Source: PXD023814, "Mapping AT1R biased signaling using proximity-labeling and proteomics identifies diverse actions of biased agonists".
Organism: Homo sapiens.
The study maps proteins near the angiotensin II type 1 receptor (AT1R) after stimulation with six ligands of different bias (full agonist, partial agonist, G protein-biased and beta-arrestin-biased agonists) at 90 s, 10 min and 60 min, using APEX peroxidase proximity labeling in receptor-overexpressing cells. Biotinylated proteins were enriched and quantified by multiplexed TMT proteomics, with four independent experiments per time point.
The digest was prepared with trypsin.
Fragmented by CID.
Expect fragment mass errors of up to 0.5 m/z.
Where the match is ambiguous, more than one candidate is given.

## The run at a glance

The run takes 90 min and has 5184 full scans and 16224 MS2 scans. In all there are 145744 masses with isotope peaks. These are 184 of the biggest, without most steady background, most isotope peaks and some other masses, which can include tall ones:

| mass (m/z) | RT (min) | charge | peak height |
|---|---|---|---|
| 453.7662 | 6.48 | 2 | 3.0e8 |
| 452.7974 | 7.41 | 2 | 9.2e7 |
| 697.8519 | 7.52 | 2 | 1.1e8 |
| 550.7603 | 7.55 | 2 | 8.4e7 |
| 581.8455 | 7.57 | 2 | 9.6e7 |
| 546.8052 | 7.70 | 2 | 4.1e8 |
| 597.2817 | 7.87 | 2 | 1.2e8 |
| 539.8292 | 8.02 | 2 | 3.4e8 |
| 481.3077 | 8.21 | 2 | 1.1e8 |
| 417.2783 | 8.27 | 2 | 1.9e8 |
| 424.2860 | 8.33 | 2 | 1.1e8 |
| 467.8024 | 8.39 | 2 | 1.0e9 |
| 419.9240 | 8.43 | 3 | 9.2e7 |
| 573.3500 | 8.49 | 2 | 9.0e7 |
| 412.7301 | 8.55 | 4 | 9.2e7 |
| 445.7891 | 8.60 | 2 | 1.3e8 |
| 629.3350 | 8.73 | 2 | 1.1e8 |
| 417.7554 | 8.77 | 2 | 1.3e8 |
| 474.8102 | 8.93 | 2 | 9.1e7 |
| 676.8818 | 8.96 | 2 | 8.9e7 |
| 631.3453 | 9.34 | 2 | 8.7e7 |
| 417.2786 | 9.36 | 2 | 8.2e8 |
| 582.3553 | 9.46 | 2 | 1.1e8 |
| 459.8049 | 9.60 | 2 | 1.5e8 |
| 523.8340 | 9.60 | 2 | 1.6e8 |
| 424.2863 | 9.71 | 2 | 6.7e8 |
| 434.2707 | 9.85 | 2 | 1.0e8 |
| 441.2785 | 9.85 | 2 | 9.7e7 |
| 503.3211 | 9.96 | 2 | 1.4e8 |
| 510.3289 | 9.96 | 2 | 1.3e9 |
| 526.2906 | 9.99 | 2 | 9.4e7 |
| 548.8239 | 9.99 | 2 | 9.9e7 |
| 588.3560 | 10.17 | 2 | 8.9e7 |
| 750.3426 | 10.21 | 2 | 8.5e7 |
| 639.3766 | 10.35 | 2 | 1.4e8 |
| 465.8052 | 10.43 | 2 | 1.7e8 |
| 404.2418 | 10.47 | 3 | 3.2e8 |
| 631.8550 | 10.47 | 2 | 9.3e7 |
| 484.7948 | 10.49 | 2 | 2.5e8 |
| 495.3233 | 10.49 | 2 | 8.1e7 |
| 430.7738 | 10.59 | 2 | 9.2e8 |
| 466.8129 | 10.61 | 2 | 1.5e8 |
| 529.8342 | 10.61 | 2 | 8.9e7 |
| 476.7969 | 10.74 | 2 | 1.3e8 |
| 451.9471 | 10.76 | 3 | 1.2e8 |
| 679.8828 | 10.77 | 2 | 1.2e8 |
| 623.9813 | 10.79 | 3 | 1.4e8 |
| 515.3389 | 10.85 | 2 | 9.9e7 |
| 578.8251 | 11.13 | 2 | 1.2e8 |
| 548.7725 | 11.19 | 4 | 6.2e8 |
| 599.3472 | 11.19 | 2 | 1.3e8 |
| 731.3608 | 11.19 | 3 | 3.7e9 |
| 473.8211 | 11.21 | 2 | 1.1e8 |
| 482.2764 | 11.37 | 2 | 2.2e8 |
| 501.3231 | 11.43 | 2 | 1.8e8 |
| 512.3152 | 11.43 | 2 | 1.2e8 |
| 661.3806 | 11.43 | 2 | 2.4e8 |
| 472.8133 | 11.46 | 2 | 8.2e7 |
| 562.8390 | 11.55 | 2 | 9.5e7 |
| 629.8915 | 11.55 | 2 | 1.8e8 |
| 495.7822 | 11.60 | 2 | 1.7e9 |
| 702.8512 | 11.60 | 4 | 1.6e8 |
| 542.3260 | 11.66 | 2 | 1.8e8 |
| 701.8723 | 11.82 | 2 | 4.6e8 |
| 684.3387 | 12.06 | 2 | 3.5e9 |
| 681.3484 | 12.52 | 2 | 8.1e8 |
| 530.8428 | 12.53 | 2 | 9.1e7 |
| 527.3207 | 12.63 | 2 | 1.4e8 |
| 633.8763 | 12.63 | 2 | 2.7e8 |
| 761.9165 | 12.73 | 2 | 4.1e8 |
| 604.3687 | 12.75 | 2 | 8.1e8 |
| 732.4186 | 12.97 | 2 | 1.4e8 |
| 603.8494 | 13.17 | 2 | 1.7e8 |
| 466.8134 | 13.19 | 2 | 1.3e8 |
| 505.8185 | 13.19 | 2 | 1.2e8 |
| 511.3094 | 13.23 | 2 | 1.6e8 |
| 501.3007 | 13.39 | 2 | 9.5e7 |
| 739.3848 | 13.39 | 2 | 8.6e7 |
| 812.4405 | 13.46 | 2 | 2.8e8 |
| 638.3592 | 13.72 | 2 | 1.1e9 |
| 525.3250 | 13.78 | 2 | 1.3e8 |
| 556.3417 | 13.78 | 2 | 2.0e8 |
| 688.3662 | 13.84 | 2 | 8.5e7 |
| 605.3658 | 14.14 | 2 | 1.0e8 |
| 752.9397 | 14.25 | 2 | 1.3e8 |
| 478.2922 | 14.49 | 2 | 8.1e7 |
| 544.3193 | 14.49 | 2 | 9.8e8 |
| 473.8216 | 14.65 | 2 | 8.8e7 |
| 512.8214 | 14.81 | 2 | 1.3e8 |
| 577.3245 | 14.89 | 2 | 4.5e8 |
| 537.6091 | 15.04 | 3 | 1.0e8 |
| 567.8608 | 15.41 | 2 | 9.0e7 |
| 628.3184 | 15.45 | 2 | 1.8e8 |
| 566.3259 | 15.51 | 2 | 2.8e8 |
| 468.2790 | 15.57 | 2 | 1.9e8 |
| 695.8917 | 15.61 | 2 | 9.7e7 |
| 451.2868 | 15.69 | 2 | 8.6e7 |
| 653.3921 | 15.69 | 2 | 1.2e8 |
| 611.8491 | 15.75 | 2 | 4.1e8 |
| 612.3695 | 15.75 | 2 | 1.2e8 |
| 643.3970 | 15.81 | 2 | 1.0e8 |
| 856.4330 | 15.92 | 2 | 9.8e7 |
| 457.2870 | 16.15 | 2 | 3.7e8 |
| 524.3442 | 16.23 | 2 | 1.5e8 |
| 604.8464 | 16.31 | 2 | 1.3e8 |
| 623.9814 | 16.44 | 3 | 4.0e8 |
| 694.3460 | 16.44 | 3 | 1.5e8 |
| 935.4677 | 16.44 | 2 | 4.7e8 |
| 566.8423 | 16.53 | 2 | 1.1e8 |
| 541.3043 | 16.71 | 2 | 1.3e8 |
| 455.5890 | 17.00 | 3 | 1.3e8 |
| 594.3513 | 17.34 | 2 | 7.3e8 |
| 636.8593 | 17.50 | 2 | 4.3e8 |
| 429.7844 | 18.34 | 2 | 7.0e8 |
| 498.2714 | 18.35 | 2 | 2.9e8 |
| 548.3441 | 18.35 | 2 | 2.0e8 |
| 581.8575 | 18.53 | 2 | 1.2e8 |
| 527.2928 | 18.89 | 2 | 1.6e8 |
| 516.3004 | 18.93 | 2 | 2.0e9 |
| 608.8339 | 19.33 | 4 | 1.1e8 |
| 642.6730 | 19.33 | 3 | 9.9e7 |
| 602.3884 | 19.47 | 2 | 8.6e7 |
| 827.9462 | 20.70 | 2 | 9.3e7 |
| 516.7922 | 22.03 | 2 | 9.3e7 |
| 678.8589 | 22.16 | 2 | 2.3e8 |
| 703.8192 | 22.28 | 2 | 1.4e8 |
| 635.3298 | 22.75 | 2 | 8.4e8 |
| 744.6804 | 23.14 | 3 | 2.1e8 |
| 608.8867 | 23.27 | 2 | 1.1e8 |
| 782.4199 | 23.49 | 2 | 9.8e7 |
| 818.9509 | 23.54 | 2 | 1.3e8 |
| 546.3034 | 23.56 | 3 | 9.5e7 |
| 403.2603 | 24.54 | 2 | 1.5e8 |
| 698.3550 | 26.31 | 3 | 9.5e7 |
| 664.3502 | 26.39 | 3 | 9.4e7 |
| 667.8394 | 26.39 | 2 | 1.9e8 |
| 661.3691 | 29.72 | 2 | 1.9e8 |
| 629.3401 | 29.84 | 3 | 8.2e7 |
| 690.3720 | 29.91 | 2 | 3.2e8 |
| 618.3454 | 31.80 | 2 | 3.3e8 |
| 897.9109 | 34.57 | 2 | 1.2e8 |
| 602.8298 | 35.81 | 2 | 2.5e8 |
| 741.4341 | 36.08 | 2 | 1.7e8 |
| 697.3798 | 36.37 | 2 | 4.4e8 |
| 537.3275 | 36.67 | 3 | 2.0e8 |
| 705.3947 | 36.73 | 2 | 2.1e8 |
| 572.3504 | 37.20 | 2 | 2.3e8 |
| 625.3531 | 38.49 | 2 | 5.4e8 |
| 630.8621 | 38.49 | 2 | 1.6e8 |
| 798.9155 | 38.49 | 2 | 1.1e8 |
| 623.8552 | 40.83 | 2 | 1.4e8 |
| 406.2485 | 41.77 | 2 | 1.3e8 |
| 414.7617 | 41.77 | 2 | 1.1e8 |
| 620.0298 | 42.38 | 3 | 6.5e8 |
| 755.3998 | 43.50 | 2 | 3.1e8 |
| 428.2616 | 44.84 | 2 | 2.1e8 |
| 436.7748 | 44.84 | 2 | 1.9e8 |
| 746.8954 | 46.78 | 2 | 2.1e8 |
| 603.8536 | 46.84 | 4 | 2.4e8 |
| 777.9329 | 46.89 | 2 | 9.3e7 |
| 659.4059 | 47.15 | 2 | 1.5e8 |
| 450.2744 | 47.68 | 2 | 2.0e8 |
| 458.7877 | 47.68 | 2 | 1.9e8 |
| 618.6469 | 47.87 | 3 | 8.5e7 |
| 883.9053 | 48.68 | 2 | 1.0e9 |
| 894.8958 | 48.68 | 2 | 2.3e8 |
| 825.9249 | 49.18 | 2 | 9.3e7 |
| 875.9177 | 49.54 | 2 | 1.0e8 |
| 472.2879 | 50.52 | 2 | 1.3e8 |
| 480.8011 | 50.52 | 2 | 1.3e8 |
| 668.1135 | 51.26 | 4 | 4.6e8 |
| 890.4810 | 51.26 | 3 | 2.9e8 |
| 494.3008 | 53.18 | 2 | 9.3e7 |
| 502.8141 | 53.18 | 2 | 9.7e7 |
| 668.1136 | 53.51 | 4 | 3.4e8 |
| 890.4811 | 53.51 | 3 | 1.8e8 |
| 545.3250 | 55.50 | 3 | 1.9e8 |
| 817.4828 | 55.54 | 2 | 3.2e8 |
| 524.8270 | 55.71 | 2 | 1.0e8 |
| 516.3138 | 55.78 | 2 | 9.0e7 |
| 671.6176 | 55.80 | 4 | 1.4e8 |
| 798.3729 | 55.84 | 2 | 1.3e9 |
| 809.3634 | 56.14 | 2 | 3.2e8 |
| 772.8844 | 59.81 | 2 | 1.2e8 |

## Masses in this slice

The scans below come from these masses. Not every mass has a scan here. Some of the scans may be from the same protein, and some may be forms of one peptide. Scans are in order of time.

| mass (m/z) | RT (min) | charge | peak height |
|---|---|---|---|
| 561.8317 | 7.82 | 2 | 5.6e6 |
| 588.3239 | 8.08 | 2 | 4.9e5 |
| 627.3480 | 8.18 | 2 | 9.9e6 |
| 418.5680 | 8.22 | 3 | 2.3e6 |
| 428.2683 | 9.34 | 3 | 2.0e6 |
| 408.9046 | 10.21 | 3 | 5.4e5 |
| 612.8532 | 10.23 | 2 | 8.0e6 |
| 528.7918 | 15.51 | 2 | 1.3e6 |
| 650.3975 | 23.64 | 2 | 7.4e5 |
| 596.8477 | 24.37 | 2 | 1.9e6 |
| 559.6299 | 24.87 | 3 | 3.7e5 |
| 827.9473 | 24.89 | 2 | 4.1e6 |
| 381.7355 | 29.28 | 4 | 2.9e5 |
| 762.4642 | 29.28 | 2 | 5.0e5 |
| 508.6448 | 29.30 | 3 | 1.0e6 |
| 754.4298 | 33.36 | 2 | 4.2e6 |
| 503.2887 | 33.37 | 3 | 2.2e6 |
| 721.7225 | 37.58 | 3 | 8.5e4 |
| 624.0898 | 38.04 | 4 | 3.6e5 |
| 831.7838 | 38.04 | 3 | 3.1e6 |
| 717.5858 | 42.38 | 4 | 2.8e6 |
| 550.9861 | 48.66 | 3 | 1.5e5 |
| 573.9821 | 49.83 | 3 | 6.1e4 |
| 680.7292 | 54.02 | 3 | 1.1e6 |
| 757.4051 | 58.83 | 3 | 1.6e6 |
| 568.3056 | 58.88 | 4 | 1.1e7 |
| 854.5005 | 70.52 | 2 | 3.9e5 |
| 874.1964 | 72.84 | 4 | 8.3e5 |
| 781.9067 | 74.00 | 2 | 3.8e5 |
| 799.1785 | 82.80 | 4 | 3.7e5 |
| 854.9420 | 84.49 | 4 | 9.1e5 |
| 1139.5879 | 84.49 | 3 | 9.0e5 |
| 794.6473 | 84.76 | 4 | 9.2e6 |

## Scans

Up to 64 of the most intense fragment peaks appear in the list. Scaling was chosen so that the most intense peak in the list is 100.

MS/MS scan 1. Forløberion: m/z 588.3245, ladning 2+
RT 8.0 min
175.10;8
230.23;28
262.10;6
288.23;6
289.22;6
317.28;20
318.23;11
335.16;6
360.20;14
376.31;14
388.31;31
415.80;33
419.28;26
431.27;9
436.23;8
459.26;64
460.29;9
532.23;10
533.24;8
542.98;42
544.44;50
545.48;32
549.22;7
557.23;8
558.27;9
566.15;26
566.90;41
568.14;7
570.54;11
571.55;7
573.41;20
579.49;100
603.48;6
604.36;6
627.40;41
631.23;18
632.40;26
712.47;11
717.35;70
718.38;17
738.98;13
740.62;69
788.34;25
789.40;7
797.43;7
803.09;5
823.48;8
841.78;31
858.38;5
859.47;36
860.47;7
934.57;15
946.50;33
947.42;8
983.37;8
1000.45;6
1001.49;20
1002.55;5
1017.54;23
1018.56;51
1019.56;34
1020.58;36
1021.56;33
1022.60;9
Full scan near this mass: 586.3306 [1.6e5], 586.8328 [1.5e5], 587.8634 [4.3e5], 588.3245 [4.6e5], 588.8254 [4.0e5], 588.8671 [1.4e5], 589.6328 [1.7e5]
Labelled peaks: 175.10 is y1 +R | 335.16 is y2 +C(+57.02) | 436.23 is y3 +T | 549.22 is y4 +I | 717.35 is y6 +PA | 788.34 is y7 +A | 859.47 is y8 +A | 317.28 is b1 +(+229.16)-S | 388.31 is b2 +A | 459.26 is b3 +A | 627.40 is b5 +PA | 740.62 is b6 +I | 1001.49 is b8 +TC(+57.02) | 419.28 is y3-17 | 532.23 is y4-17 | 823.48 is b7-18 | 289.22 is a1 | 360.20 is a2 | 431.27 is a3 | 712.47 is a6 | 579.49 is precursor-18^2 | 460.29 is b3+i | 718.38 is y6+i | 789.40 is y7+i | 860.47 is y8+i | 1002.55 is b8+i
Best candidate: (+229.16)-SAAPAITC(+57.02)R, 99%

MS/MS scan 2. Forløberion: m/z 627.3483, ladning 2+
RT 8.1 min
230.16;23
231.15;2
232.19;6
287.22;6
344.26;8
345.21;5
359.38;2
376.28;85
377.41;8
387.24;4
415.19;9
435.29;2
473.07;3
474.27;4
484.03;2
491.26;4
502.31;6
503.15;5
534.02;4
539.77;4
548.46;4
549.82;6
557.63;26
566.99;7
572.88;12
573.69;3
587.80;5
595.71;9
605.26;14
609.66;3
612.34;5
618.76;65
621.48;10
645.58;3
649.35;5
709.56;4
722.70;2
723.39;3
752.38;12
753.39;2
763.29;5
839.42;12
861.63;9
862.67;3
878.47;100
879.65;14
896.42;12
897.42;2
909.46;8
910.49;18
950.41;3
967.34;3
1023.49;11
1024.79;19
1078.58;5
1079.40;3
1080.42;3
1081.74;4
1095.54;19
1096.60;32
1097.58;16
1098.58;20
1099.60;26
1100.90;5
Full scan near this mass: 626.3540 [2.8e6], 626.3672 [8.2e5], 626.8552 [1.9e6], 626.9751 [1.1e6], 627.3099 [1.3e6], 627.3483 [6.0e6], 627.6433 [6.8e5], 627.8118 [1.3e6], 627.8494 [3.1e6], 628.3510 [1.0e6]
Labelled peaks: 376.28 is y1 +K(+229.16) | 491.26 is y2 +D | 605.26 is y3 +N | 752.38 is y4 +F | 839.42 is y5 +S | 287.22 is b1 +(+229.16)-G | 415.19 is b2 +Q | 502.31 is b3 +S | 649.35 is b4 +F | 763.29 is b5 +N | 878.47 is b6 +D | 950.41 is y6-17 | 387.24 is a2 | 377.41 is y1+i | 753.39 is y4+i | 879.65 is b6+i
Best candidate: (+229.16)-GQSFNDK(+229.16), 99%

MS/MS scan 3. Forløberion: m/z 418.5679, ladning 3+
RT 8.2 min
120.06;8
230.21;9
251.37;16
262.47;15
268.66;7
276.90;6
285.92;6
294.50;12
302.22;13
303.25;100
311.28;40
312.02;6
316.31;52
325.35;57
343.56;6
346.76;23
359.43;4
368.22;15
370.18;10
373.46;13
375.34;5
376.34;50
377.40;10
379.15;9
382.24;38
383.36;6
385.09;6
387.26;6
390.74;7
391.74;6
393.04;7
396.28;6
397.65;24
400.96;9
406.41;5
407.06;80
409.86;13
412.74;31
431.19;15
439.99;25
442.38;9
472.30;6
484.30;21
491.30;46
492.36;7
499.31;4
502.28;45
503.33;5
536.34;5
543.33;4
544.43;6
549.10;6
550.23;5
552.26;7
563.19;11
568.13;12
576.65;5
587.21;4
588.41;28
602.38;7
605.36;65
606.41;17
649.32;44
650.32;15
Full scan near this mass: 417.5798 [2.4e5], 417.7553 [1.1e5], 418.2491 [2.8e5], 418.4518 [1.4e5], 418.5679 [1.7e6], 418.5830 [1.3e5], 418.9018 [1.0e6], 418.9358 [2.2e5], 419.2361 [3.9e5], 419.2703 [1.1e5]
Same neutral mass as scan 2, in a different charge state and at about the same time. Shared peaks include that scan's b3, b4, y1, y2 and y3.
Labelled peaks: 376.34 is y1 +K(+229.16) | 491.30 is y2 +D | 605.36 is y3 +N | 303.25 is y3^2 | 502.28 is b3 +(+229.16)-GQS | 649.32 is b4 +F | 325.35 is b4^2 | 382.24 is b5^2 +N | 439.99 is b6^2 +D | 316.31 is b4-18^2 | 387.26 is a2 | 484.30 is y6^2 or b3-18 | 412.74 is precursor-18^3 | 120.06 is immonium F | 377.40 is y1+i | 492.36 is y2+i | 503.33 is b3+i | 606.41 is y3+i | 650.32 is b4+i
Best candidate: (+229.16)-GQSFNDK(+229.16), 98%

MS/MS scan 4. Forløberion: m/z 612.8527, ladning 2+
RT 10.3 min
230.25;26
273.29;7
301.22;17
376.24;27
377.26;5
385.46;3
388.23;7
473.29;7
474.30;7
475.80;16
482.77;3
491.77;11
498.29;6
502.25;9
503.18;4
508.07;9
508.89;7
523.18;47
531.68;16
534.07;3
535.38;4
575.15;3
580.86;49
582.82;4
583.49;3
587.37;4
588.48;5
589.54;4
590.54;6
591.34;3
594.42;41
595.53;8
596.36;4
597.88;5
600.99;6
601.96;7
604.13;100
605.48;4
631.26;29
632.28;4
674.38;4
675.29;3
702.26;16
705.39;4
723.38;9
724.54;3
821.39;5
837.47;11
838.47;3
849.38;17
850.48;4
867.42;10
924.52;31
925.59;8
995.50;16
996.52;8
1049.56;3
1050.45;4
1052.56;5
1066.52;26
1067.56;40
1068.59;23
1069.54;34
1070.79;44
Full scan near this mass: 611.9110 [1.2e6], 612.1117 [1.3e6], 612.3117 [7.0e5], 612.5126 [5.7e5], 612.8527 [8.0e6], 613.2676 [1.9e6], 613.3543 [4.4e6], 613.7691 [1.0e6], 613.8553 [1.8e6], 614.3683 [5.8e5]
Labelled peaks: 376.24 is y1 +K(+229.16) | 523.18 is y2 +F | 594.42 is y3 +A | 723.38 is y4 +E | 837.47 is y5 +N | 924.52 is y6 +S | 301.22 is b1 +(+229.16)-A | 388.23 is b2 +S | 502.25 is b3 +N | 631.26 is b4 +E | 702.26 is b5 +A | 849.38 is b6 +F | 705.39 is y4-18 | 273.29 is a1 | 821.39 is a6 | 604.13 is precursor-18^2 | 377.26 is y1+i | 503.18 is b3+i | 595.53 is y3+i | 632.28 is b4+i | 724.54 is y4+i | 838.47 is y5+i | 850.48 is b6+i | 925.59 is y6+i
Best candidate: (+229.16)-ASNEAFK(+229.16), 99%

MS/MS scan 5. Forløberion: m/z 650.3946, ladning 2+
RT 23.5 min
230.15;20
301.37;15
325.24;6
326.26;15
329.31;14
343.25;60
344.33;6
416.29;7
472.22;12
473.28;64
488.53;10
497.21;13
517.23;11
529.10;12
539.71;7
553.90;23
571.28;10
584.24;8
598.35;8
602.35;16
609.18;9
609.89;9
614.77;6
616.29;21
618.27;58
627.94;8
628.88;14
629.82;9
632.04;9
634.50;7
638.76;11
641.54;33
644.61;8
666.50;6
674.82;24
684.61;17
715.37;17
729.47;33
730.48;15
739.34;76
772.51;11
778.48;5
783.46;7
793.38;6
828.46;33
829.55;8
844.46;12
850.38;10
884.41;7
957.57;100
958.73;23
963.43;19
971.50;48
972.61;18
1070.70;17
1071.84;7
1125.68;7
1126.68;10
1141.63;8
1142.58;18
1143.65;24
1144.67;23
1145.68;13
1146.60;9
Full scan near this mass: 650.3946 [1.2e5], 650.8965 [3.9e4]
Labelled peaks: 343.25 is y3 +PAR | 472.22 is y4 +E | 571.28 is y5 +V | 783.46 is y7 +VL | 884.41 is y8 +T | 971.50 is y9 +S | 329.31 is b1 +(+229.16)-V | 416.29 is b2 +S | 517.23 is b3 +T | 616.29 is b4 +V | 729.47 is b5 +L | 828.46 is b6 +V | 957.57 is b7 +E | 1125.68 is b9 +PA | 325.24 is y3-18 | 666.50 is y6-18 | 598.35 is b4-18 | 301.37 is a1 | 641.54 is precursor-18^2 | 730.48 is b5+i | 829.55 is b6+i | 958.73 is b7+i | 972.61 is y9+i
Best candidate: (+229.16)-VSTVLVEPAR, 99%

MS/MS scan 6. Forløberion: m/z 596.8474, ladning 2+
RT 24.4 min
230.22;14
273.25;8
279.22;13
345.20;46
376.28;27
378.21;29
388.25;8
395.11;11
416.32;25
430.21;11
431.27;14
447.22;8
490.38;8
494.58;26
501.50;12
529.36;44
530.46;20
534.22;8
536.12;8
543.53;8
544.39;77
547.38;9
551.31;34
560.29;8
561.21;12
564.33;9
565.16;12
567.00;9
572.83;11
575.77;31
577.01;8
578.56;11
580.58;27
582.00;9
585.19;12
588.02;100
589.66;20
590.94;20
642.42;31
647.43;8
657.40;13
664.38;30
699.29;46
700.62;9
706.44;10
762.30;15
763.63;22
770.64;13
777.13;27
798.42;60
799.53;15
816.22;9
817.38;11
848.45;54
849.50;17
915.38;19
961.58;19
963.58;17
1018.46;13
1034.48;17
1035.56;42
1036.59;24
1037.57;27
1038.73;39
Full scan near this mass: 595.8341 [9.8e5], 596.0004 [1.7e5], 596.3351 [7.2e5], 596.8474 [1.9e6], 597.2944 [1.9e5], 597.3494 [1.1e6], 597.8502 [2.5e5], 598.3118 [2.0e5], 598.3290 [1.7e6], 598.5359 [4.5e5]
Labelled peaks: 395.11 is y3 +YGR | 551.31 is y5 +GV | 664.38 is y6 +I | 848.45 is y8 +AL | 345.20 is b1 +(+229.16)-D | 416.32 is b2 +A | 529.36 is b3 +L | 642.42 is b4 +I | 699.29 is b5 +G | 798.42 is b6 +V | 961.58 is b7 +Y | 1018.46 is b8 +G | 378.21 is y3-17 | 388.25 is a2 | 588.02 is precursor-18^2 | 530.46 is b3+i | 799.53 is b6+i | 849.50 is y8+i
Best candidate: (+229.16)-DALIGVYGR, 99%

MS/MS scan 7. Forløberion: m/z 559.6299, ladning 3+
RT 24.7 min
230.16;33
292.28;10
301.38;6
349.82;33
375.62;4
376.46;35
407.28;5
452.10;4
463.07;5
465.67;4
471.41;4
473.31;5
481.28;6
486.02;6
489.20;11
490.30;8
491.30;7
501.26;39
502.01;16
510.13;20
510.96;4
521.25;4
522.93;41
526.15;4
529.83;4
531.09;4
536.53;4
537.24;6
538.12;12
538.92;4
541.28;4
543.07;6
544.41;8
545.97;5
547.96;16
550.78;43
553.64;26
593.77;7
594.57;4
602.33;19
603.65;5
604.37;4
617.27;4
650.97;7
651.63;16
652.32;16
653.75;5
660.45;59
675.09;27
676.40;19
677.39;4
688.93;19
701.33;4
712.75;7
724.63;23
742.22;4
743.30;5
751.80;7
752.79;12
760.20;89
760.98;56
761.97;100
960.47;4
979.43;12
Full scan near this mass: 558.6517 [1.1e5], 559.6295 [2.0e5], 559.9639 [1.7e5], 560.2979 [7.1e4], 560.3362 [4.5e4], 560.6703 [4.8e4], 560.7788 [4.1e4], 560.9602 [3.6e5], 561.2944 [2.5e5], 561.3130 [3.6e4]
Labelled peaks: 376.46 is y1 +K(+229.16) | 349.82 is y4^2 +D(+21.98)AN | 407.28 is y5^2 +D | 489.20 is y6^2 +Y | 538.12 is y7^2 +V | 688.93 is y10^2 +AVM | 301.38 is b1 +(+229.16)-A | 471.41 is b3 +AV | 602.33 is b4 +M | 701.33 is b5 +V | 979.43 is b7 +YD | 651.63 is b10^2 +D(+21.98)AN | 473.31 is y2-17 | 544.41 is y3-17 | 553.64 is precursor-18^3
Best candidate: (+229.16)-AAVMVYDDANK(+229.16) + a sodium ion in place of a proton (+21.982 Da) (site open), 90%

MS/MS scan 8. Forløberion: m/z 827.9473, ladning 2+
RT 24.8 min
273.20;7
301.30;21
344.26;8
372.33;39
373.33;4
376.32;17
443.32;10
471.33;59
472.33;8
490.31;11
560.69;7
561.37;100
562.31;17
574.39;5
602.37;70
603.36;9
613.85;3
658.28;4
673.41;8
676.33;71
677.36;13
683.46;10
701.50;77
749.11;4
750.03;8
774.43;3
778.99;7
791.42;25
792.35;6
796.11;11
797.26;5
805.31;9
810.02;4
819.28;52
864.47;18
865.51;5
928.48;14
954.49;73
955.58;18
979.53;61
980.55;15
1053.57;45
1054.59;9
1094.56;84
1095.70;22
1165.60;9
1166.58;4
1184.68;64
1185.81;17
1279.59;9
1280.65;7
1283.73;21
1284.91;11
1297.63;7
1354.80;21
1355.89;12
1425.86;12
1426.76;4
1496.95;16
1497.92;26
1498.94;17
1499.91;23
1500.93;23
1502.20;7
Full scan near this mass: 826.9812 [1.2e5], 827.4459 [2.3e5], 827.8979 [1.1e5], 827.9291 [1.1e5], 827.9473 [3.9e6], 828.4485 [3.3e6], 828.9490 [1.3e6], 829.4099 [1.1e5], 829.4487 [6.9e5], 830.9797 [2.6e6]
Relative to scan 7, this peptide measures about 21.99 Da lighter. The peaks in common include scan 7's b1, b3, b4, b5, b7 and y1.
Labelled peaks: 376.32 is y1 +K(+229.16) | 490.31 is y2 +N | 561.37 is y3 +A | 676.33 is y4 +D | 791.42 is y5 +D | 954.49 is y6 +Y | 1053.57 is y7 +V | 1184.68 is y8 +M | 1283.73 is y9 +V | 1354.80 is y10 +A | 301.30 is b1 +(+229.16)-A | 372.33 is b2 +A | 471.33 is b3 +V | 602.37 is b4 +M | 701.50 is b5 +V | 864.47 is b6 +Y | 979.53 is b7 +D | 1094.56 is b8 +D | 1165.60 is b9 +A | 1279.59 is b10 +N | 658.28 is y4-18 | 774.43 is y5-17 | 683.46 is b5-18 | 273.20 is a1 | 344.26 is a2 | 443.32 is a3 | 574.39 is a4 | 673.41 is a5 | 819.28 is precursor-18^2 | 373.33 is b2+i | 562.31 is y3+i | 603.36 is b4+i | 677.36 is y4+i | 792.35 is y5+i | 865.51 is b6+i | 955.58 is y6+i | 980.55 is b7+i | 1054.59 is y7+i | 1095.70 is b8+i | 1185.81 is y8+i | 1280.65 is b10+i | 1284.91 is y9+i | 1355.89 is y10+i
Best candidate: (+229.16)-AAVMVYDDANK(+229.16), 99%

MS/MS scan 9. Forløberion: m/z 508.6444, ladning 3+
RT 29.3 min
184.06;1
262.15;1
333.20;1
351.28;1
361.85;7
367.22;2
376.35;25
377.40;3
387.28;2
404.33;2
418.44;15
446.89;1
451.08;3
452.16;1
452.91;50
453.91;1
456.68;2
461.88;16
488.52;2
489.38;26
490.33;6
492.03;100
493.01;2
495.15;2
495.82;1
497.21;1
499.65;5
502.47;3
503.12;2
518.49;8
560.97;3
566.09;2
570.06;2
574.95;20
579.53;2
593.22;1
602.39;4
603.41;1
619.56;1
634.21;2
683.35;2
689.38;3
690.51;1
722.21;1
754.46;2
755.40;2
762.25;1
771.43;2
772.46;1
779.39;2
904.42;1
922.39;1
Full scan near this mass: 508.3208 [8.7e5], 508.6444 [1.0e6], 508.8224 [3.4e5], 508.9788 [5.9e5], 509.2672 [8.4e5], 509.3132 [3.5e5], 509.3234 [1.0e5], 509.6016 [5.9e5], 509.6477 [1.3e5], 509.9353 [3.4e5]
Labelled peaks: 376.35 is y1 +K(+229.16) | 489.38 is y2 +L | 602.39 is y3 +L | 689.38 is y4 +S | 361.85 is b4^2 | 418.44 is b5^2 +L | 461.88 is b6^2 +S | 518.49 is b7^2 +L | 574.95 is b8^2 +L | 452.91 is b6-18^2 | 377.40 is y1+i | 490.33 is y2+i | 603.41 is y3+i | 690.51 is y4+i
Best candidate: (+229.16)-HPEELSLLK(+229.16), 99%

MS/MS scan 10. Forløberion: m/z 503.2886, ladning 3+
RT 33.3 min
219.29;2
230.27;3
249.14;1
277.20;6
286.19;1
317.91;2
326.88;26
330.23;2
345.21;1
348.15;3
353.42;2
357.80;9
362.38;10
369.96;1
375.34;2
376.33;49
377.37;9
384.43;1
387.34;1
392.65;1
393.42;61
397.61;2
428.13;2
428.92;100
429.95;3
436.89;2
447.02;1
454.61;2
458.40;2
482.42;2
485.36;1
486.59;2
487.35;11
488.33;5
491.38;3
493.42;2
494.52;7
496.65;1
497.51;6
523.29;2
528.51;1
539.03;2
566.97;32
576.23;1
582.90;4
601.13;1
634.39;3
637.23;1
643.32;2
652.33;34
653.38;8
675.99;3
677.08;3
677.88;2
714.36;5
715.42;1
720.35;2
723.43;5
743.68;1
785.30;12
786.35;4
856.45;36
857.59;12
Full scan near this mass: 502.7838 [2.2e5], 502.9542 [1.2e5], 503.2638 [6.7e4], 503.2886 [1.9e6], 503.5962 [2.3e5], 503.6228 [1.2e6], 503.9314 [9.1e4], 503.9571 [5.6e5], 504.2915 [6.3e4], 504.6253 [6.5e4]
Labelled peaks: 376.33 is y1 +K(+229.16) | 652.33 is y3 +FE | 326.88 is y3^2 | 723.43 is y4 +A | 362.38 is y4^2 | 582.90 is y9^2 | 714.36 is b5 | 357.80 is b5^2 | 785.30 is b6 +A | 393.42 is b6^2 | 856.45 is b7 +A | 428.92 is b7^2 | 566.97 is b9^2 +FE | 487.35 is y2-18 | 634.39 is y3-18 | 377.37 is y1+i | 653.38 is y3+i | 715.42 is b5+i | 786.35 is b6+i | 857.59 is b7+i
Best candidate: (+229.16)-NLADAAAFEK(+229.16), 99%

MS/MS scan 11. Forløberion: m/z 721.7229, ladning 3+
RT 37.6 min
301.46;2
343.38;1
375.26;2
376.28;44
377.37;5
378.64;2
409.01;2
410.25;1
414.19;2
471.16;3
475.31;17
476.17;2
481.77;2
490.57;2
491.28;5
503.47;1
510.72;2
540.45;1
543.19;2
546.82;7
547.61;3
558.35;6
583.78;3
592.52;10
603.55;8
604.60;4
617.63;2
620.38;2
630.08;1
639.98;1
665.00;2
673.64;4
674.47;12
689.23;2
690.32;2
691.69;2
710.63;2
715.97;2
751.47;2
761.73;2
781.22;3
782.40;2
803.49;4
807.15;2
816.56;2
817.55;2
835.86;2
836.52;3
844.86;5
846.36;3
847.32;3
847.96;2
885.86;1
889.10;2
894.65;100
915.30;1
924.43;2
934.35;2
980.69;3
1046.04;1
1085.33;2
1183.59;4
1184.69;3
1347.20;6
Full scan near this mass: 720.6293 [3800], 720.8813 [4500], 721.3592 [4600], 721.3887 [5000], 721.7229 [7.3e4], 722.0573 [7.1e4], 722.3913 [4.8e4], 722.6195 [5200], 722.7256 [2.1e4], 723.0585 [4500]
Labelled peaks: 376.28 is y1 +K(+229.16) | 475.31 is y2 +V | 603.55 is y3 +Q | 980.69 is y6 +YVD | 803.49 is y12^2 | 414.19 is b2 +(+229.16)-AI | 558.35 is b4 +GS | 924.43 is b8 | 1183.59 is b10 +C(+57.02)V | 592.52 is b10^2 | 844.86 is b14^2 | 894.65 is b15^2 +V | 377.37 is y1+i | 476.17 is y2+i | 604.60 is y3+i | 1184.69 is b10+i
Best candidate: (+229.16)-AIGSPGPDC(+57.02)VYVDQVK(+229.16), 99%

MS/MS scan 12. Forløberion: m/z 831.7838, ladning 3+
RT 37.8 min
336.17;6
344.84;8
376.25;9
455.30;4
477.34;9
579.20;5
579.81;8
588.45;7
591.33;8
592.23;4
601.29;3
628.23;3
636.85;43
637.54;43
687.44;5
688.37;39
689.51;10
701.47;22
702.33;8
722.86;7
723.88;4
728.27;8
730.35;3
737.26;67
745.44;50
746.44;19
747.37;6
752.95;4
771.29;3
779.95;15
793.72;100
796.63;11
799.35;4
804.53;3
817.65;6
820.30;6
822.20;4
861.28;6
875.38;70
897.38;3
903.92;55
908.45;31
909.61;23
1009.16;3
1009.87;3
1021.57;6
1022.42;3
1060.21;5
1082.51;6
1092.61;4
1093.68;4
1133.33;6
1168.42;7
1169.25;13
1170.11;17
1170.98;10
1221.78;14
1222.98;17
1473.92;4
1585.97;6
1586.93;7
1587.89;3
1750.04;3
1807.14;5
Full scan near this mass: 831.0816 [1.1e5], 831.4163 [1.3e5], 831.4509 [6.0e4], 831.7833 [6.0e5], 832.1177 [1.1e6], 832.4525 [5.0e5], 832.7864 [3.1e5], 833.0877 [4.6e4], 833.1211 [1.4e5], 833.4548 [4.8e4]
Labelled peaks: 376.25 is y1 +K(+229.16) | 477.34 is y2 +T | 688.37 is y4 +PN | 344.84 is y4^2 | 745.44 is y5 +G | 908.45 is y6 +Y | 1021.57 is y7 +I | 1092.61 is y8 +A | 1221.78 is y9 +E | 1082.51 is y17^2 | 636.85 is b9^2 | 701.47 is b10^2 +E | 737.26 is b11^2 +A | 1585.97 is b12 +I | 793.72 is b12^2 | 875.38 is b13^2 +Y | 903.92 is b14^2 +G | 730.35 is b4-17 | 689.51 is y4+i | 746.44 is y5+i | 1022.42 is y7+i | 1586.93 is b12+i
Best candidate: (+229.16)-TFLRPSPEDEAIYGPNTK(+229.16), 99%

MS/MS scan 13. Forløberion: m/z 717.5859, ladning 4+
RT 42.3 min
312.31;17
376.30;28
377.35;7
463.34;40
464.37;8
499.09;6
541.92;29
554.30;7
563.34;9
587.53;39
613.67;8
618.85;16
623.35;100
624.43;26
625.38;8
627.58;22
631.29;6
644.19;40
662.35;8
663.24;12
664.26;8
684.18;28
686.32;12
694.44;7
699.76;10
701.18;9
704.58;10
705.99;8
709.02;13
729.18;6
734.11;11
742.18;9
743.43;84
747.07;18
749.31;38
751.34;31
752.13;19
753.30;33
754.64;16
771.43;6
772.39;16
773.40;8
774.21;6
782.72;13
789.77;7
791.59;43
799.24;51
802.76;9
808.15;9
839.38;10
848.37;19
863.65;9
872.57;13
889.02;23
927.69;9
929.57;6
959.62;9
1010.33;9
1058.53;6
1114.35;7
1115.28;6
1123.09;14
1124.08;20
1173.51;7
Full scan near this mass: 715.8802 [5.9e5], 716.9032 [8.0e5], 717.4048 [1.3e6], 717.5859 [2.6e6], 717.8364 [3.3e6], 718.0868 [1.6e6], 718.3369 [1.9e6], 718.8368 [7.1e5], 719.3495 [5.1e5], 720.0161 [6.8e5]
Labelled peaks: 376.30 is y1 +K(+229.16) | 463.34 is y2 +S | 623.35 is y3 +C(+57.02) | 312.31 is y3^2 | 684.18 is y9^2 | 791.59 is y11^2 +NT | 848.37 is y12^2 +I | 929.57 is y13^2 +Y | 753.30 is b4 | 1010.33 is b6 +PC(+57.02) | 1173.51 is b7 +Y | 751.34 is b10^2 +INT | 808.15 is b11^2 +L | 872.57 is b12^2 +E | 863.65 is b12-18^2 | 377.35 is y1+i | 624.43 is y3+i
Best candidate: (+229.16)-AYC(+57.02)EPC(+57.02)YINTLEQC(+57.02)NVC(+57.02)SK(+229.16), 99%

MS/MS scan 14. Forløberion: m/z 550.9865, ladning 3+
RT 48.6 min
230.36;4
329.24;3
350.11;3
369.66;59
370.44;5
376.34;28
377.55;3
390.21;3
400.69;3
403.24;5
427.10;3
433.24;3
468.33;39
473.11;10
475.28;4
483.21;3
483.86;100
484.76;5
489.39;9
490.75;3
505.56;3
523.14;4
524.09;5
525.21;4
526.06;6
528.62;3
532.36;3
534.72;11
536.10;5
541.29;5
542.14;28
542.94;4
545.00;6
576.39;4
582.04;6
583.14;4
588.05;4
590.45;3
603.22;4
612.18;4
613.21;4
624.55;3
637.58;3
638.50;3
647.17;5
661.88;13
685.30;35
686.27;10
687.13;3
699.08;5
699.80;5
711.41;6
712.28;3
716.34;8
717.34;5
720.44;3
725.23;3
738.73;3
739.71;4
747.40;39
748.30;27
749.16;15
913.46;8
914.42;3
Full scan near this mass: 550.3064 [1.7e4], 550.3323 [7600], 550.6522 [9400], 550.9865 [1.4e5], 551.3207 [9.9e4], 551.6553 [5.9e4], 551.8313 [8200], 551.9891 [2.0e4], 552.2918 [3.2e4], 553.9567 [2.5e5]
Labelled peaks: -
Best candidate: not identified

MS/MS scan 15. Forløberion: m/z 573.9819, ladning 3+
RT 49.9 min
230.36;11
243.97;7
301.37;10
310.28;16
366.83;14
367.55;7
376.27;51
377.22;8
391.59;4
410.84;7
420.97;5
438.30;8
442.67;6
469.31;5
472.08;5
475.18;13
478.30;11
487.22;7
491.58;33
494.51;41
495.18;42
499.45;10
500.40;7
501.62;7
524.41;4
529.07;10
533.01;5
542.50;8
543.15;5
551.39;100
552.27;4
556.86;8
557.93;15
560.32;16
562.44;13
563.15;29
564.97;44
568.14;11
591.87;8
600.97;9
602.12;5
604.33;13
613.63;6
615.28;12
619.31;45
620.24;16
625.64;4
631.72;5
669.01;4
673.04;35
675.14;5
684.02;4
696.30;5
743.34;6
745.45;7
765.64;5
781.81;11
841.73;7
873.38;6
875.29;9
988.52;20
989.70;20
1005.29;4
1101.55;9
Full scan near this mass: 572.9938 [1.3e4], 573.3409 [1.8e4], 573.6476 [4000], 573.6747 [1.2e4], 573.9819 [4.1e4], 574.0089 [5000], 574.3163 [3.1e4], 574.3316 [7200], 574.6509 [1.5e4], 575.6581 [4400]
Labelled peaks: 376.27 is y1 +K(+229.16) | 491.58 is y2 +D | 619.31 is y3 +Q | 310.28 is y3^2 | 366.83 is y4^2 +L | 487.22 is y6^2 +QL | 875.29 is b5 | 438.30 is b5^2 | 988.52 is b6 +L | 495.18 is b6^2 | 1101.55 is b7 +L | 551.39 is b7^2 | 615.28 is b8^2 +Q | 673.04 is b9^2 +D | 478.30 is y6-18^2 | 604.33 is a3 | 568.14 is precursor-18^3 | 377.22 is y1+i | 620.24 is y3+i
Best candidate: (+229.16)-C(+57.02)ELDQLLQDK(+229.16), 99%

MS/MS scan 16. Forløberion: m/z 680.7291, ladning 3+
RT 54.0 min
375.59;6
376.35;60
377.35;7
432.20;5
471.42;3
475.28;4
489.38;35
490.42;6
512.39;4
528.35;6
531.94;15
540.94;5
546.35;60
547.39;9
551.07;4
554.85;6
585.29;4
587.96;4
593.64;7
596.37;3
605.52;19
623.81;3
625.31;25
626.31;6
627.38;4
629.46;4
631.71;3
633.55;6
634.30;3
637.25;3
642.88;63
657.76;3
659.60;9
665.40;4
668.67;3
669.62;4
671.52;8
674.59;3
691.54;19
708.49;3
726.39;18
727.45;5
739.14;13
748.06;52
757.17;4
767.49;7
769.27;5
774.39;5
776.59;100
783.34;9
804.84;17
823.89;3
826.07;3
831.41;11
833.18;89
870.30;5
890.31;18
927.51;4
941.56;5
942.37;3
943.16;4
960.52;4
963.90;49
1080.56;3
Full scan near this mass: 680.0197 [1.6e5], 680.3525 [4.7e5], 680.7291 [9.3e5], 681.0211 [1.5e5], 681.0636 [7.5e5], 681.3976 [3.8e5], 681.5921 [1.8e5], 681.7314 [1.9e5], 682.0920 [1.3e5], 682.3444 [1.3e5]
Labelled peaks: 376.35 is y1 +K(+229.16) | 489.38 is y2 +L | 546.35 is y3 +G | 659.60 is y4 +L | 774.39 is y5 +D | 831.41 is y6 +G | 960.52 is y7 +E | 629.46 is y10^2 +PSL | 512.39 is b3 +(+229.16)-GPQ | 625.31 is b4 +I | 726.39 is b5 +T | 783.34 is b6 +G | 1080.56 is b9 +PSL | 605.52 is b10^2 +E | 691.54 is b12^2 +GD | 748.06 is b13^2 +L | 776.59 is b14^2 +G | 833.18 is b15^2 +L | 531.94 is b9-18^2 | 739.14 is b13-18^2 | 377.35 is y1+i | 490.42 is y2+i | 547.39 is y3+i | 626.31 is b4+i | 727.45 is b5+i
Best candidate: (+229.16)-GPQITGPSLEGDLGLK(+229.16), 99%

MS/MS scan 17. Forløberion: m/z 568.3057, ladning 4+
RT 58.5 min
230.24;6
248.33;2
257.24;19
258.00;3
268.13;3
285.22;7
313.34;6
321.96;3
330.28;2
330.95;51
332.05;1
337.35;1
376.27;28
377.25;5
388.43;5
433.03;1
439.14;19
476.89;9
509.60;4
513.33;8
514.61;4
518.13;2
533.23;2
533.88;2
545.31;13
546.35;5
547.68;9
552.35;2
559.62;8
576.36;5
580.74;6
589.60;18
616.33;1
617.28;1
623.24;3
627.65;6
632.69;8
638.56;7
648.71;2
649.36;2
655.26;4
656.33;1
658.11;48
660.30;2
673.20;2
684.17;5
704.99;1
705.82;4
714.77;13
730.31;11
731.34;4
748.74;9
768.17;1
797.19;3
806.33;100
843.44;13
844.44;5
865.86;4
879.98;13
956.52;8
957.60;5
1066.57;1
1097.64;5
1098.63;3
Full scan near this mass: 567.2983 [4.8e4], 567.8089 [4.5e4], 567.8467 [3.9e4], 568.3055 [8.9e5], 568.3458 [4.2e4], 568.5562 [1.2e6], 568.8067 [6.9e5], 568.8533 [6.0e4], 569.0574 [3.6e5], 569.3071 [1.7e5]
Labelled peaks: 376.27 is y1 +K(+229.16) | 513.33 is y2 +H | 257.24 is y2^2 | 330.95 is y3^2 +F | 589.60 is y7^2 | 658.11 is y8^2 +H | 439.14 is y8^3 | 714.77 is y9^2 +I | 476.89 is y9^3 | 545.31 is b3 +(+229.16)-TVD | 616.33 is b4 +A | 730.31 is b6 +GG | 843.44 is b7 +L | 956.52 is b8 +I | 547.68 is b9^2 +H | 748.74 is b12^2 +C(+57.02)IE | 806.33 is b13^2 +D | 655.26 is b5-18 | 377.25 is y1+i | 546.35 is b3+i | 656.33 is b5-18+i | 731.34 is b6+i | 844.44 is b7+i | 957.60 is b8+i
Best candidate: (+229.16)-TVDAGGLIHC(+57.02)IEDFHK(+229.16), 99%

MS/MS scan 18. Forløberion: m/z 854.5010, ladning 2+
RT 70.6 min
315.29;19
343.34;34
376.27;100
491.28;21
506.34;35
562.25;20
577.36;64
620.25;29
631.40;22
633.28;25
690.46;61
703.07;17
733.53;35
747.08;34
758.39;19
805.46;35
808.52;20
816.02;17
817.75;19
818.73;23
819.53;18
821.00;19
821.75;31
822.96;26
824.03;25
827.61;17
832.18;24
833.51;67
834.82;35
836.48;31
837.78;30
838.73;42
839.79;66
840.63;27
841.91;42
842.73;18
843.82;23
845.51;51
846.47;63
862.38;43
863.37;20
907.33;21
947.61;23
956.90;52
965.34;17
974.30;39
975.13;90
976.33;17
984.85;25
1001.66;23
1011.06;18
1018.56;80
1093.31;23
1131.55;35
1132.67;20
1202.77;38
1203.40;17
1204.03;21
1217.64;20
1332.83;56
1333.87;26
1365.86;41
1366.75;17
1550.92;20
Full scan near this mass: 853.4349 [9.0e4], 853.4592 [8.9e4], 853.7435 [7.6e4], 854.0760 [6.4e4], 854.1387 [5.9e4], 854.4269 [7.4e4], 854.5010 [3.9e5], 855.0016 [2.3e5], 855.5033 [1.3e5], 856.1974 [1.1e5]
Labelled peaks: 376.27 is y1 +K(+229.16) | 491.28 is y2 +D | 620.25 is y3 +E | 733.53 is y4 +L | 846.47 is y5 +I | 1018.56 is y7 +GD | 1131.55 is y8 +I | 1202.77 is y9 +A | 1365.86 is y10 +Y | 343.34 is b1 +(+229.16)-I | 506.34 is b2 +Y | 577.36 is b3 +A | 690.46 is b4 +I | 862.38 is b6 +GD | 1217.64 is b9 +ILE | 1332.83 is b10 +D | 315.29 is a1 | 947.61 is a7 | 845.51 is precursor-18^2 | 863.37 is b6+i | 1132.67 is y8+i | 1333.87 is b10+i | 1366.75 is y10+i
Best candidate: (+229.16)-IYAIGDILEDK(+229.16), 99%

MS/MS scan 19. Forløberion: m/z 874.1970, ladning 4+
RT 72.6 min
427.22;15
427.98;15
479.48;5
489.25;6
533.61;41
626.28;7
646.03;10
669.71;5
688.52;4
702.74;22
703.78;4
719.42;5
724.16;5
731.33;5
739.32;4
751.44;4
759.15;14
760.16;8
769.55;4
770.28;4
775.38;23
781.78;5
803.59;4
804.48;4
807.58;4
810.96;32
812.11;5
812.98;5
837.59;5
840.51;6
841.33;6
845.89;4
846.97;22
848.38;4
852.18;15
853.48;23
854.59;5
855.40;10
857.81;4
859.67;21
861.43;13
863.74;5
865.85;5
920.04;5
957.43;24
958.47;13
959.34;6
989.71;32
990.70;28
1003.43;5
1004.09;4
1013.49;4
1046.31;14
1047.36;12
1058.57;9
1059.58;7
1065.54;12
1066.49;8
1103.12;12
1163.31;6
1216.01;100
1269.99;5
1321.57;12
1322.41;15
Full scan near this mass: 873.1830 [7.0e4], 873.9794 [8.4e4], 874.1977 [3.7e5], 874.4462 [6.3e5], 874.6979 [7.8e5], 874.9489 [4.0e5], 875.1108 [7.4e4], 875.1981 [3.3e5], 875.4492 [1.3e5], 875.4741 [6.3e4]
Labelled peaks: 731.33 is y6 | 957.43 is y8 +PE | 1058.57 is y9 +T | 989.71 is y17^2 | 1046.31 is y18^2 +I | 1321.57 is y23^2 | 489.25 is b2 +(+229.16)-MQ | 626.28 is b3 +H | 739.32 is b4 +L | 853.48 is b5 +N | 427.22 is b5^2 | 1065.54 is b7 +PD | 533.61 is b7^2 | 646.03 is b9^2 +PQ | 702.74 is b10^2 +L | 759.15 is b11^2 +I | 807.58 is b12^2 +P | 1003.43 is b15^2 +E(+21.98)QI | 854.59 is b5+i | 958.47 is y8+i | 1059.58 is y9+i | 1066.49 is b7+i
Best candidate: (+229.16)-MQHLNPDPQLIPEQITTDITPEC(+57.02)LVSPR and a sodium ion in place of a proton (+21.982 Da), position not fixed by the fragments, 90%

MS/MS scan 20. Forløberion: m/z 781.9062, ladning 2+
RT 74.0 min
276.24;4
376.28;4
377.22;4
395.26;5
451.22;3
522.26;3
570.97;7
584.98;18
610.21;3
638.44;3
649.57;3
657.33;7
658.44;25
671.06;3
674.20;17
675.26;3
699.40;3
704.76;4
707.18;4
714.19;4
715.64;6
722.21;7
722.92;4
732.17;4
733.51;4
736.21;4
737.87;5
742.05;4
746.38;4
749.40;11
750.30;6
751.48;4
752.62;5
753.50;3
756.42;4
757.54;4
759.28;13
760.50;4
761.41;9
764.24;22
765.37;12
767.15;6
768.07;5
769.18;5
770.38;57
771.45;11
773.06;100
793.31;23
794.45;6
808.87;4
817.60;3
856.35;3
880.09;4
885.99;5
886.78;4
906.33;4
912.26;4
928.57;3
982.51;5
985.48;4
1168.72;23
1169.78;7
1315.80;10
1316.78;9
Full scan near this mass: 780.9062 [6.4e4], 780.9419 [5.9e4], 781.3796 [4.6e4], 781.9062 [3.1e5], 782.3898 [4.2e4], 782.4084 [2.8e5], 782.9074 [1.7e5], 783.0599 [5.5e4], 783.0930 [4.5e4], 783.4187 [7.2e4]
Labelled peaks: 395.26 is y3 +FQT | 793.31 is y6 +PDW | 906.33 is y7 +L | 657.33 is b4 | 770.38 is b5 +L | 982.51 is b7 +PD | 1168.72 is b8 +W | 1315.80 is b9 +F | 773.06 is precursor-18^2 | 771.45 is b5+i | 794.45 is y6+i | 1169.78 is b8+i | 1316.78 is b9+i
Best candidate: (+229.16)-LANELPDWFQT, 99%

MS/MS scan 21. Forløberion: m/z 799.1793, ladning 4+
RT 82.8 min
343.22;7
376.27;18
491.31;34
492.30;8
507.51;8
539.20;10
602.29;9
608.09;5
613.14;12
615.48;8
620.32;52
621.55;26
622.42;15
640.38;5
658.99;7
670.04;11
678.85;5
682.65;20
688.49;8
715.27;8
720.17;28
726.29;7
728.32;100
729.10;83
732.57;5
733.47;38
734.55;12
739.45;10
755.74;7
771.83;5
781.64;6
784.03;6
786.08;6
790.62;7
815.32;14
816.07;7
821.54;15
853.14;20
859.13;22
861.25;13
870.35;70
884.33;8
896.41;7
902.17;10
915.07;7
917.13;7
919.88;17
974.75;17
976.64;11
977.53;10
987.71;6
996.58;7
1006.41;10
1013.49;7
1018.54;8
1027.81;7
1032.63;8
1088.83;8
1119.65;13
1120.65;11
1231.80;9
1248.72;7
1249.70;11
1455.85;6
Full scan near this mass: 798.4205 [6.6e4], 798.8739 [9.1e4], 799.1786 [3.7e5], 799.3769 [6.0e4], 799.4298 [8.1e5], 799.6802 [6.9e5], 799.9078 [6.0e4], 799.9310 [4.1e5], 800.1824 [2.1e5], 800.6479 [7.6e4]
Relative to scan 18, the neutral mass is about 1485.70 Da heavier. Shared peaks include scan 18's b1, y1, y2, y3, y4 and y7.
Labelled peaks: 376.27 is y1 +K(+229.16) | 491.31 is y2 +D | 620.32 is y3 +E | 733.47 is y4 +L | 1018.54 is y7 +GDI | 821.54 is y12^2 | 870.35 is y13^2 +P | 919.88 is y14^2 +V | 976.64 is y15^2 +N | 343.22 is b1 +(+229.16)-I | 539.20 is b3 +PV | 640.38 is b4 +T | 884.33 is b6 +DE | 1013.49 is b7 +E | 1455.85 is b11 | 728.32 is b11^2 | 915.07 is b14^2 +PYI | 1088.83 is b17^2 +YAI | 987.71 is b15-18^2 | 602.29 is y3-18 or y9^2 | 492.30 is y2+i | 734.55 is y4+i
Best candidate: (+229.16)-IPVTDEEQTNVPYIYAIGDILEDK(+229.16), 99%

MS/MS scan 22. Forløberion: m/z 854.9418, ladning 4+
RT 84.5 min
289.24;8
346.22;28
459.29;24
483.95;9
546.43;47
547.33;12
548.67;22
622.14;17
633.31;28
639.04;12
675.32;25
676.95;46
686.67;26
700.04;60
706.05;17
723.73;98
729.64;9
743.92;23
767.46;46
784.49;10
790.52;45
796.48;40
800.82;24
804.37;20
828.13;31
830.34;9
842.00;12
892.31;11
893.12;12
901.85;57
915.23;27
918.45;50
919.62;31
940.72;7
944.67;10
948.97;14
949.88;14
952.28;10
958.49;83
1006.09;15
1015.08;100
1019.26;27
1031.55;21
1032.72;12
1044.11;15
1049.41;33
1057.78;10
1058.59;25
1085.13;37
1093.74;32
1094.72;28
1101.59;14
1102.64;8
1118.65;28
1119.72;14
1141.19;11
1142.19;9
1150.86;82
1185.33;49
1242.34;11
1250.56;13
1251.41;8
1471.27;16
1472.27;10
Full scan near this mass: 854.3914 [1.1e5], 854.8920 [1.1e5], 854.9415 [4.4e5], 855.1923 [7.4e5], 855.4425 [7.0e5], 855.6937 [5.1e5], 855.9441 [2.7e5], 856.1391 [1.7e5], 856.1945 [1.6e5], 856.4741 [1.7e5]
Labelled peaks: 289.24 is y2 +NR | 346.22 is y3 +G | 459.29 is y4 +L | 546.43 is y5 +S | 675.32 is y6 +E | 804.37 is y7 +E | 918.45 is y8 +N | 1031.55 is y9 +L | 1118.65 is y10 +S | 483.95 is b7^2 | 548.67 is b8^2 +E | 622.14 is b9^2 +F | 686.67 is b10^2 +E | 743.92 is b11^2 +D | 800.82 is b12^2 +L | 901.85 is b14^2 +DS | 1093.74 is b18^2 | 1250.56 is b21^2 +LSL | 1101.59 is y10-17 | 1141.19 is b19-18^2 | 547.33 is y5+i | 919.62 is y8+i | 1032.72 is y9+i | 1102.64 is y10-17+i | 1119.72 is y10+i
Best candidate: LK(+229.16)GFGYAEFEDLDSLLSALSLNEESLGNR, 99%

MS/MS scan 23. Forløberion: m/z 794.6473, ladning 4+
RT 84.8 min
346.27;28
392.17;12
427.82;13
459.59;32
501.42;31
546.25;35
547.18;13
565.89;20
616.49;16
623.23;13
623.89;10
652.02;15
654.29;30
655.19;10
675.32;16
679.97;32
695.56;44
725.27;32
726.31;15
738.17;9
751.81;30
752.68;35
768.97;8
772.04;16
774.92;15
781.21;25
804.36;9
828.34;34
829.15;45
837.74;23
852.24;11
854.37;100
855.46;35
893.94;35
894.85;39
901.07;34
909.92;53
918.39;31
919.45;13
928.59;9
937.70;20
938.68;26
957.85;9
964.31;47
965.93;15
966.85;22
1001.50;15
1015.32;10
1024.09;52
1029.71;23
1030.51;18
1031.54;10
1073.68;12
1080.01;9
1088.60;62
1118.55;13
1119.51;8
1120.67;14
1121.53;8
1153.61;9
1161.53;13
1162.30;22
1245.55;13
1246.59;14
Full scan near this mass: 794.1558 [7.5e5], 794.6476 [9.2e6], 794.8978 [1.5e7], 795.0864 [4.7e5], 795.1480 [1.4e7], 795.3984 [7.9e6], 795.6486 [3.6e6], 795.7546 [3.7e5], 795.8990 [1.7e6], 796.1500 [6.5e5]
Compared with scan 22, this peptide measures about 241.18 Da lighter. Recurring here: that scan's y3, y5, y6, y7, y8 and y10.
Labelled peaks: 346.27 is y3 +GNR | 546.25 is y5 +SL | 675.32 is y6 +E | 804.36 is y7 +E | 918.39 is y8 +N | 1118.55 is y10 +SL | 616.49 is y11^2 +L | 652.02 is y12^2 +A | 695.56 is y13^2 +S | 751.81 is y14^2 +L | 852.24 is y16^2 +SL | 909.92 is y17^2 +D | 965.93 is y18^2 +L | 1161.53 is y21^2 +FED | 654.29 is b4 | 725.27 is b5 +A | 854.37 is b6 +E | 1001.50 is b7 +F | 1245.55 is b9 +ED | 893.94 is b14^2 | 937.70 is b15^2 +S | 1029.71 is b17^2 +AL | 828.34 is b13-18^2 | 928.59 is b15-18^2 | 1120.67 is b19-18^2 | 547.18 is y5+i | 655.19 is b4+i | 726.31 is b5+i | 855.46 is b6+i | 919.45 is y8+i | 1119.51 is y10+i
Best candidate: (+229.16)-GFGYAEFEDLDSLLSALSLNEESLGNR, 99%

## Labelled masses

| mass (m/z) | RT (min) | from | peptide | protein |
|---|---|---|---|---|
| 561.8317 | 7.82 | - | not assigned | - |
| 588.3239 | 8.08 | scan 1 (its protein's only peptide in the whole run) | (+229.16)-SAAPAITC(+57.02)R | PSMF1 (rests on one peptide) |
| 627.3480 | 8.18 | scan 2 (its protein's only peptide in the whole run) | (+229.16)-GQSFNDK(+229.16) | DLG1 (rests on one peptide) |
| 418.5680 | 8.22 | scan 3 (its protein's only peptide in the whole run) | (+229.16)-GQSFNDK(+229.16) | DLG1 (rests on one peptide) |
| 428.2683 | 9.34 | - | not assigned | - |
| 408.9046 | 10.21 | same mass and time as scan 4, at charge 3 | (+229.16)-ASNEAFK(+229.16) | BCAP31 |
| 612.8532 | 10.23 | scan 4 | (+229.16)-ASNEAFK(+229.16) | BCAP31 |
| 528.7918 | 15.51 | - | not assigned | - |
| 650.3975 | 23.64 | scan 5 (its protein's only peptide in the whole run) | (+229.16)-VSTVLVEPAR | FBXO30 (rests on one peptide) |
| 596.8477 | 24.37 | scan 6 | (+229.16)-DALIGVYGR | TENM3 |
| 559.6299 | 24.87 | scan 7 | (+229.16)-AAVMVYDDANK(+229.16) + a sodium ion in place of a proton (+21.982 Da) (site open) | ENAH |
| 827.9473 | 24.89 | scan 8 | (+229.16)-AAVMVYDDANK(+229.16) | ENAH |
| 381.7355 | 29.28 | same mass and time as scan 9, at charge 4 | (+229.16)-HPEELSLLK(+229.16) | FERMT2 |
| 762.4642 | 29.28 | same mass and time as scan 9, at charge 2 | (+229.16)-HPEELSLLK(+229.16) | FERMT2 |
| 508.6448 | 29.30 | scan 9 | (+229.16)-HPEELSLLK(+229.16) | FERMT2 |
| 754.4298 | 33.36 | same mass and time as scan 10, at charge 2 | (+229.16)-NLADAAAFEK(+229.16) | ADGRL1 |
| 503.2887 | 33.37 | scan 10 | (+229.16)-NLADAAAFEK(+229.16) | ADGRL1 |
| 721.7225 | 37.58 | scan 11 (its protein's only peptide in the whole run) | (+229.16)-AIGSPGPDC(+57.02)VYVDQVK(+229.16) | INTU (rests on one peptide) |
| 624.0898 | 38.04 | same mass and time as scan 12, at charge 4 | (+229.16)-TFLRPSPEDEAIYGPNTK(+229.16) | TJP2 |
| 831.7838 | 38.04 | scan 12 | (+229.16)-TFLRPSPEDEAIYGPNTK(+229.16) | TJP2 |
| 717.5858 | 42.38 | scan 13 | (+229.16)-AYC(+57.02)EPC(+57.02)YINTLEQC(+57.02)NVC(+57.02)SK(+229.16) | LPP |
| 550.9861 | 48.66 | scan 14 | not assigned | - |
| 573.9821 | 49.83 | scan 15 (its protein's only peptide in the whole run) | (+229.16)-C(+57.02)ELDQLLQDK(+229.16) | DHX57 (rests on one peptide) |
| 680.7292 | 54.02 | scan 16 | (+229.16)-GPQITGPSLEGDLGLK(+229.16) | AHNAK |
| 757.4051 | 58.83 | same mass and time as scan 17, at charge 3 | (+229.16)-TVDAGGLIHC(+57.02)IEDFHK(+229.16) | LPP |
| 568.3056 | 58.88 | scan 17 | (+229.16)-TVDAGGLIHC(+57.02)IEDFHK(+229.16) | LPP |
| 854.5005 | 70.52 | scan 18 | (+229.16)-IYAIGDILEDK(+229.16) | TXNRD1 |
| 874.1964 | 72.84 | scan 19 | (+229.16)-MQHLNPDPQLIPEQITTDITPEC(+57.02)LVSPR plus a sodium ion in place of a proton (+21.982 Da), site not determined | FERMT2 |
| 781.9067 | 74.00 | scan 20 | (+229.16)-LANELPDWFQT | TJP2 |
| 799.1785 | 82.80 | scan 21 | (+229.16)-IPVTDEEQTNVPYIYAIGDILEDK(+229.16) | TXNRD1 |
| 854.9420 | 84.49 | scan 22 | LK(+229.16)GFGYAEFEDLDSLLSALSLNEESLGNR | EIF4B |
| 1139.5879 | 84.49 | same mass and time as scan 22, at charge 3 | LK(+229.16)GFGYAEFEDLDSLLSALSLNEESLGNR | EIF4B |
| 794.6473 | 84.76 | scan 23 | (+229.16)-GFGYAEFEDLDSLLSALSLNEESLGNR | EIF4B |

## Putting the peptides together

- Scans 9 and 19: 2 peptides of Fermitin family homolog 2 (FERMT2, Q96AC1). These scans cover residues 134-142 and 498-525 of its 680 residues.
- Scans 12 and 20: 2 peptides of Tight junction protein 2 (TJP2, Q9UDY2). These scans cover residues 494-511 and 747-757 of its 1190 residues.
- Scans 13 and 17: 2 peptides of Lipoma-preferred partner (LPP, Q93052). These scans cover residues 463-481 and 515-530 of its 612 residues.
- Scans 18 and 21: 2 peptides of Thioredoxin reductase 1, cytoplasmic (TXNRD1, Q16881). These scans cover residues 466-489 of its 649 residues.
- Scans 22 and 23: 2 peptides of Eukaryotic translation initiation factor 4B (EIF4B, P23588). These scans cover residues 136-164 of its 611 residues.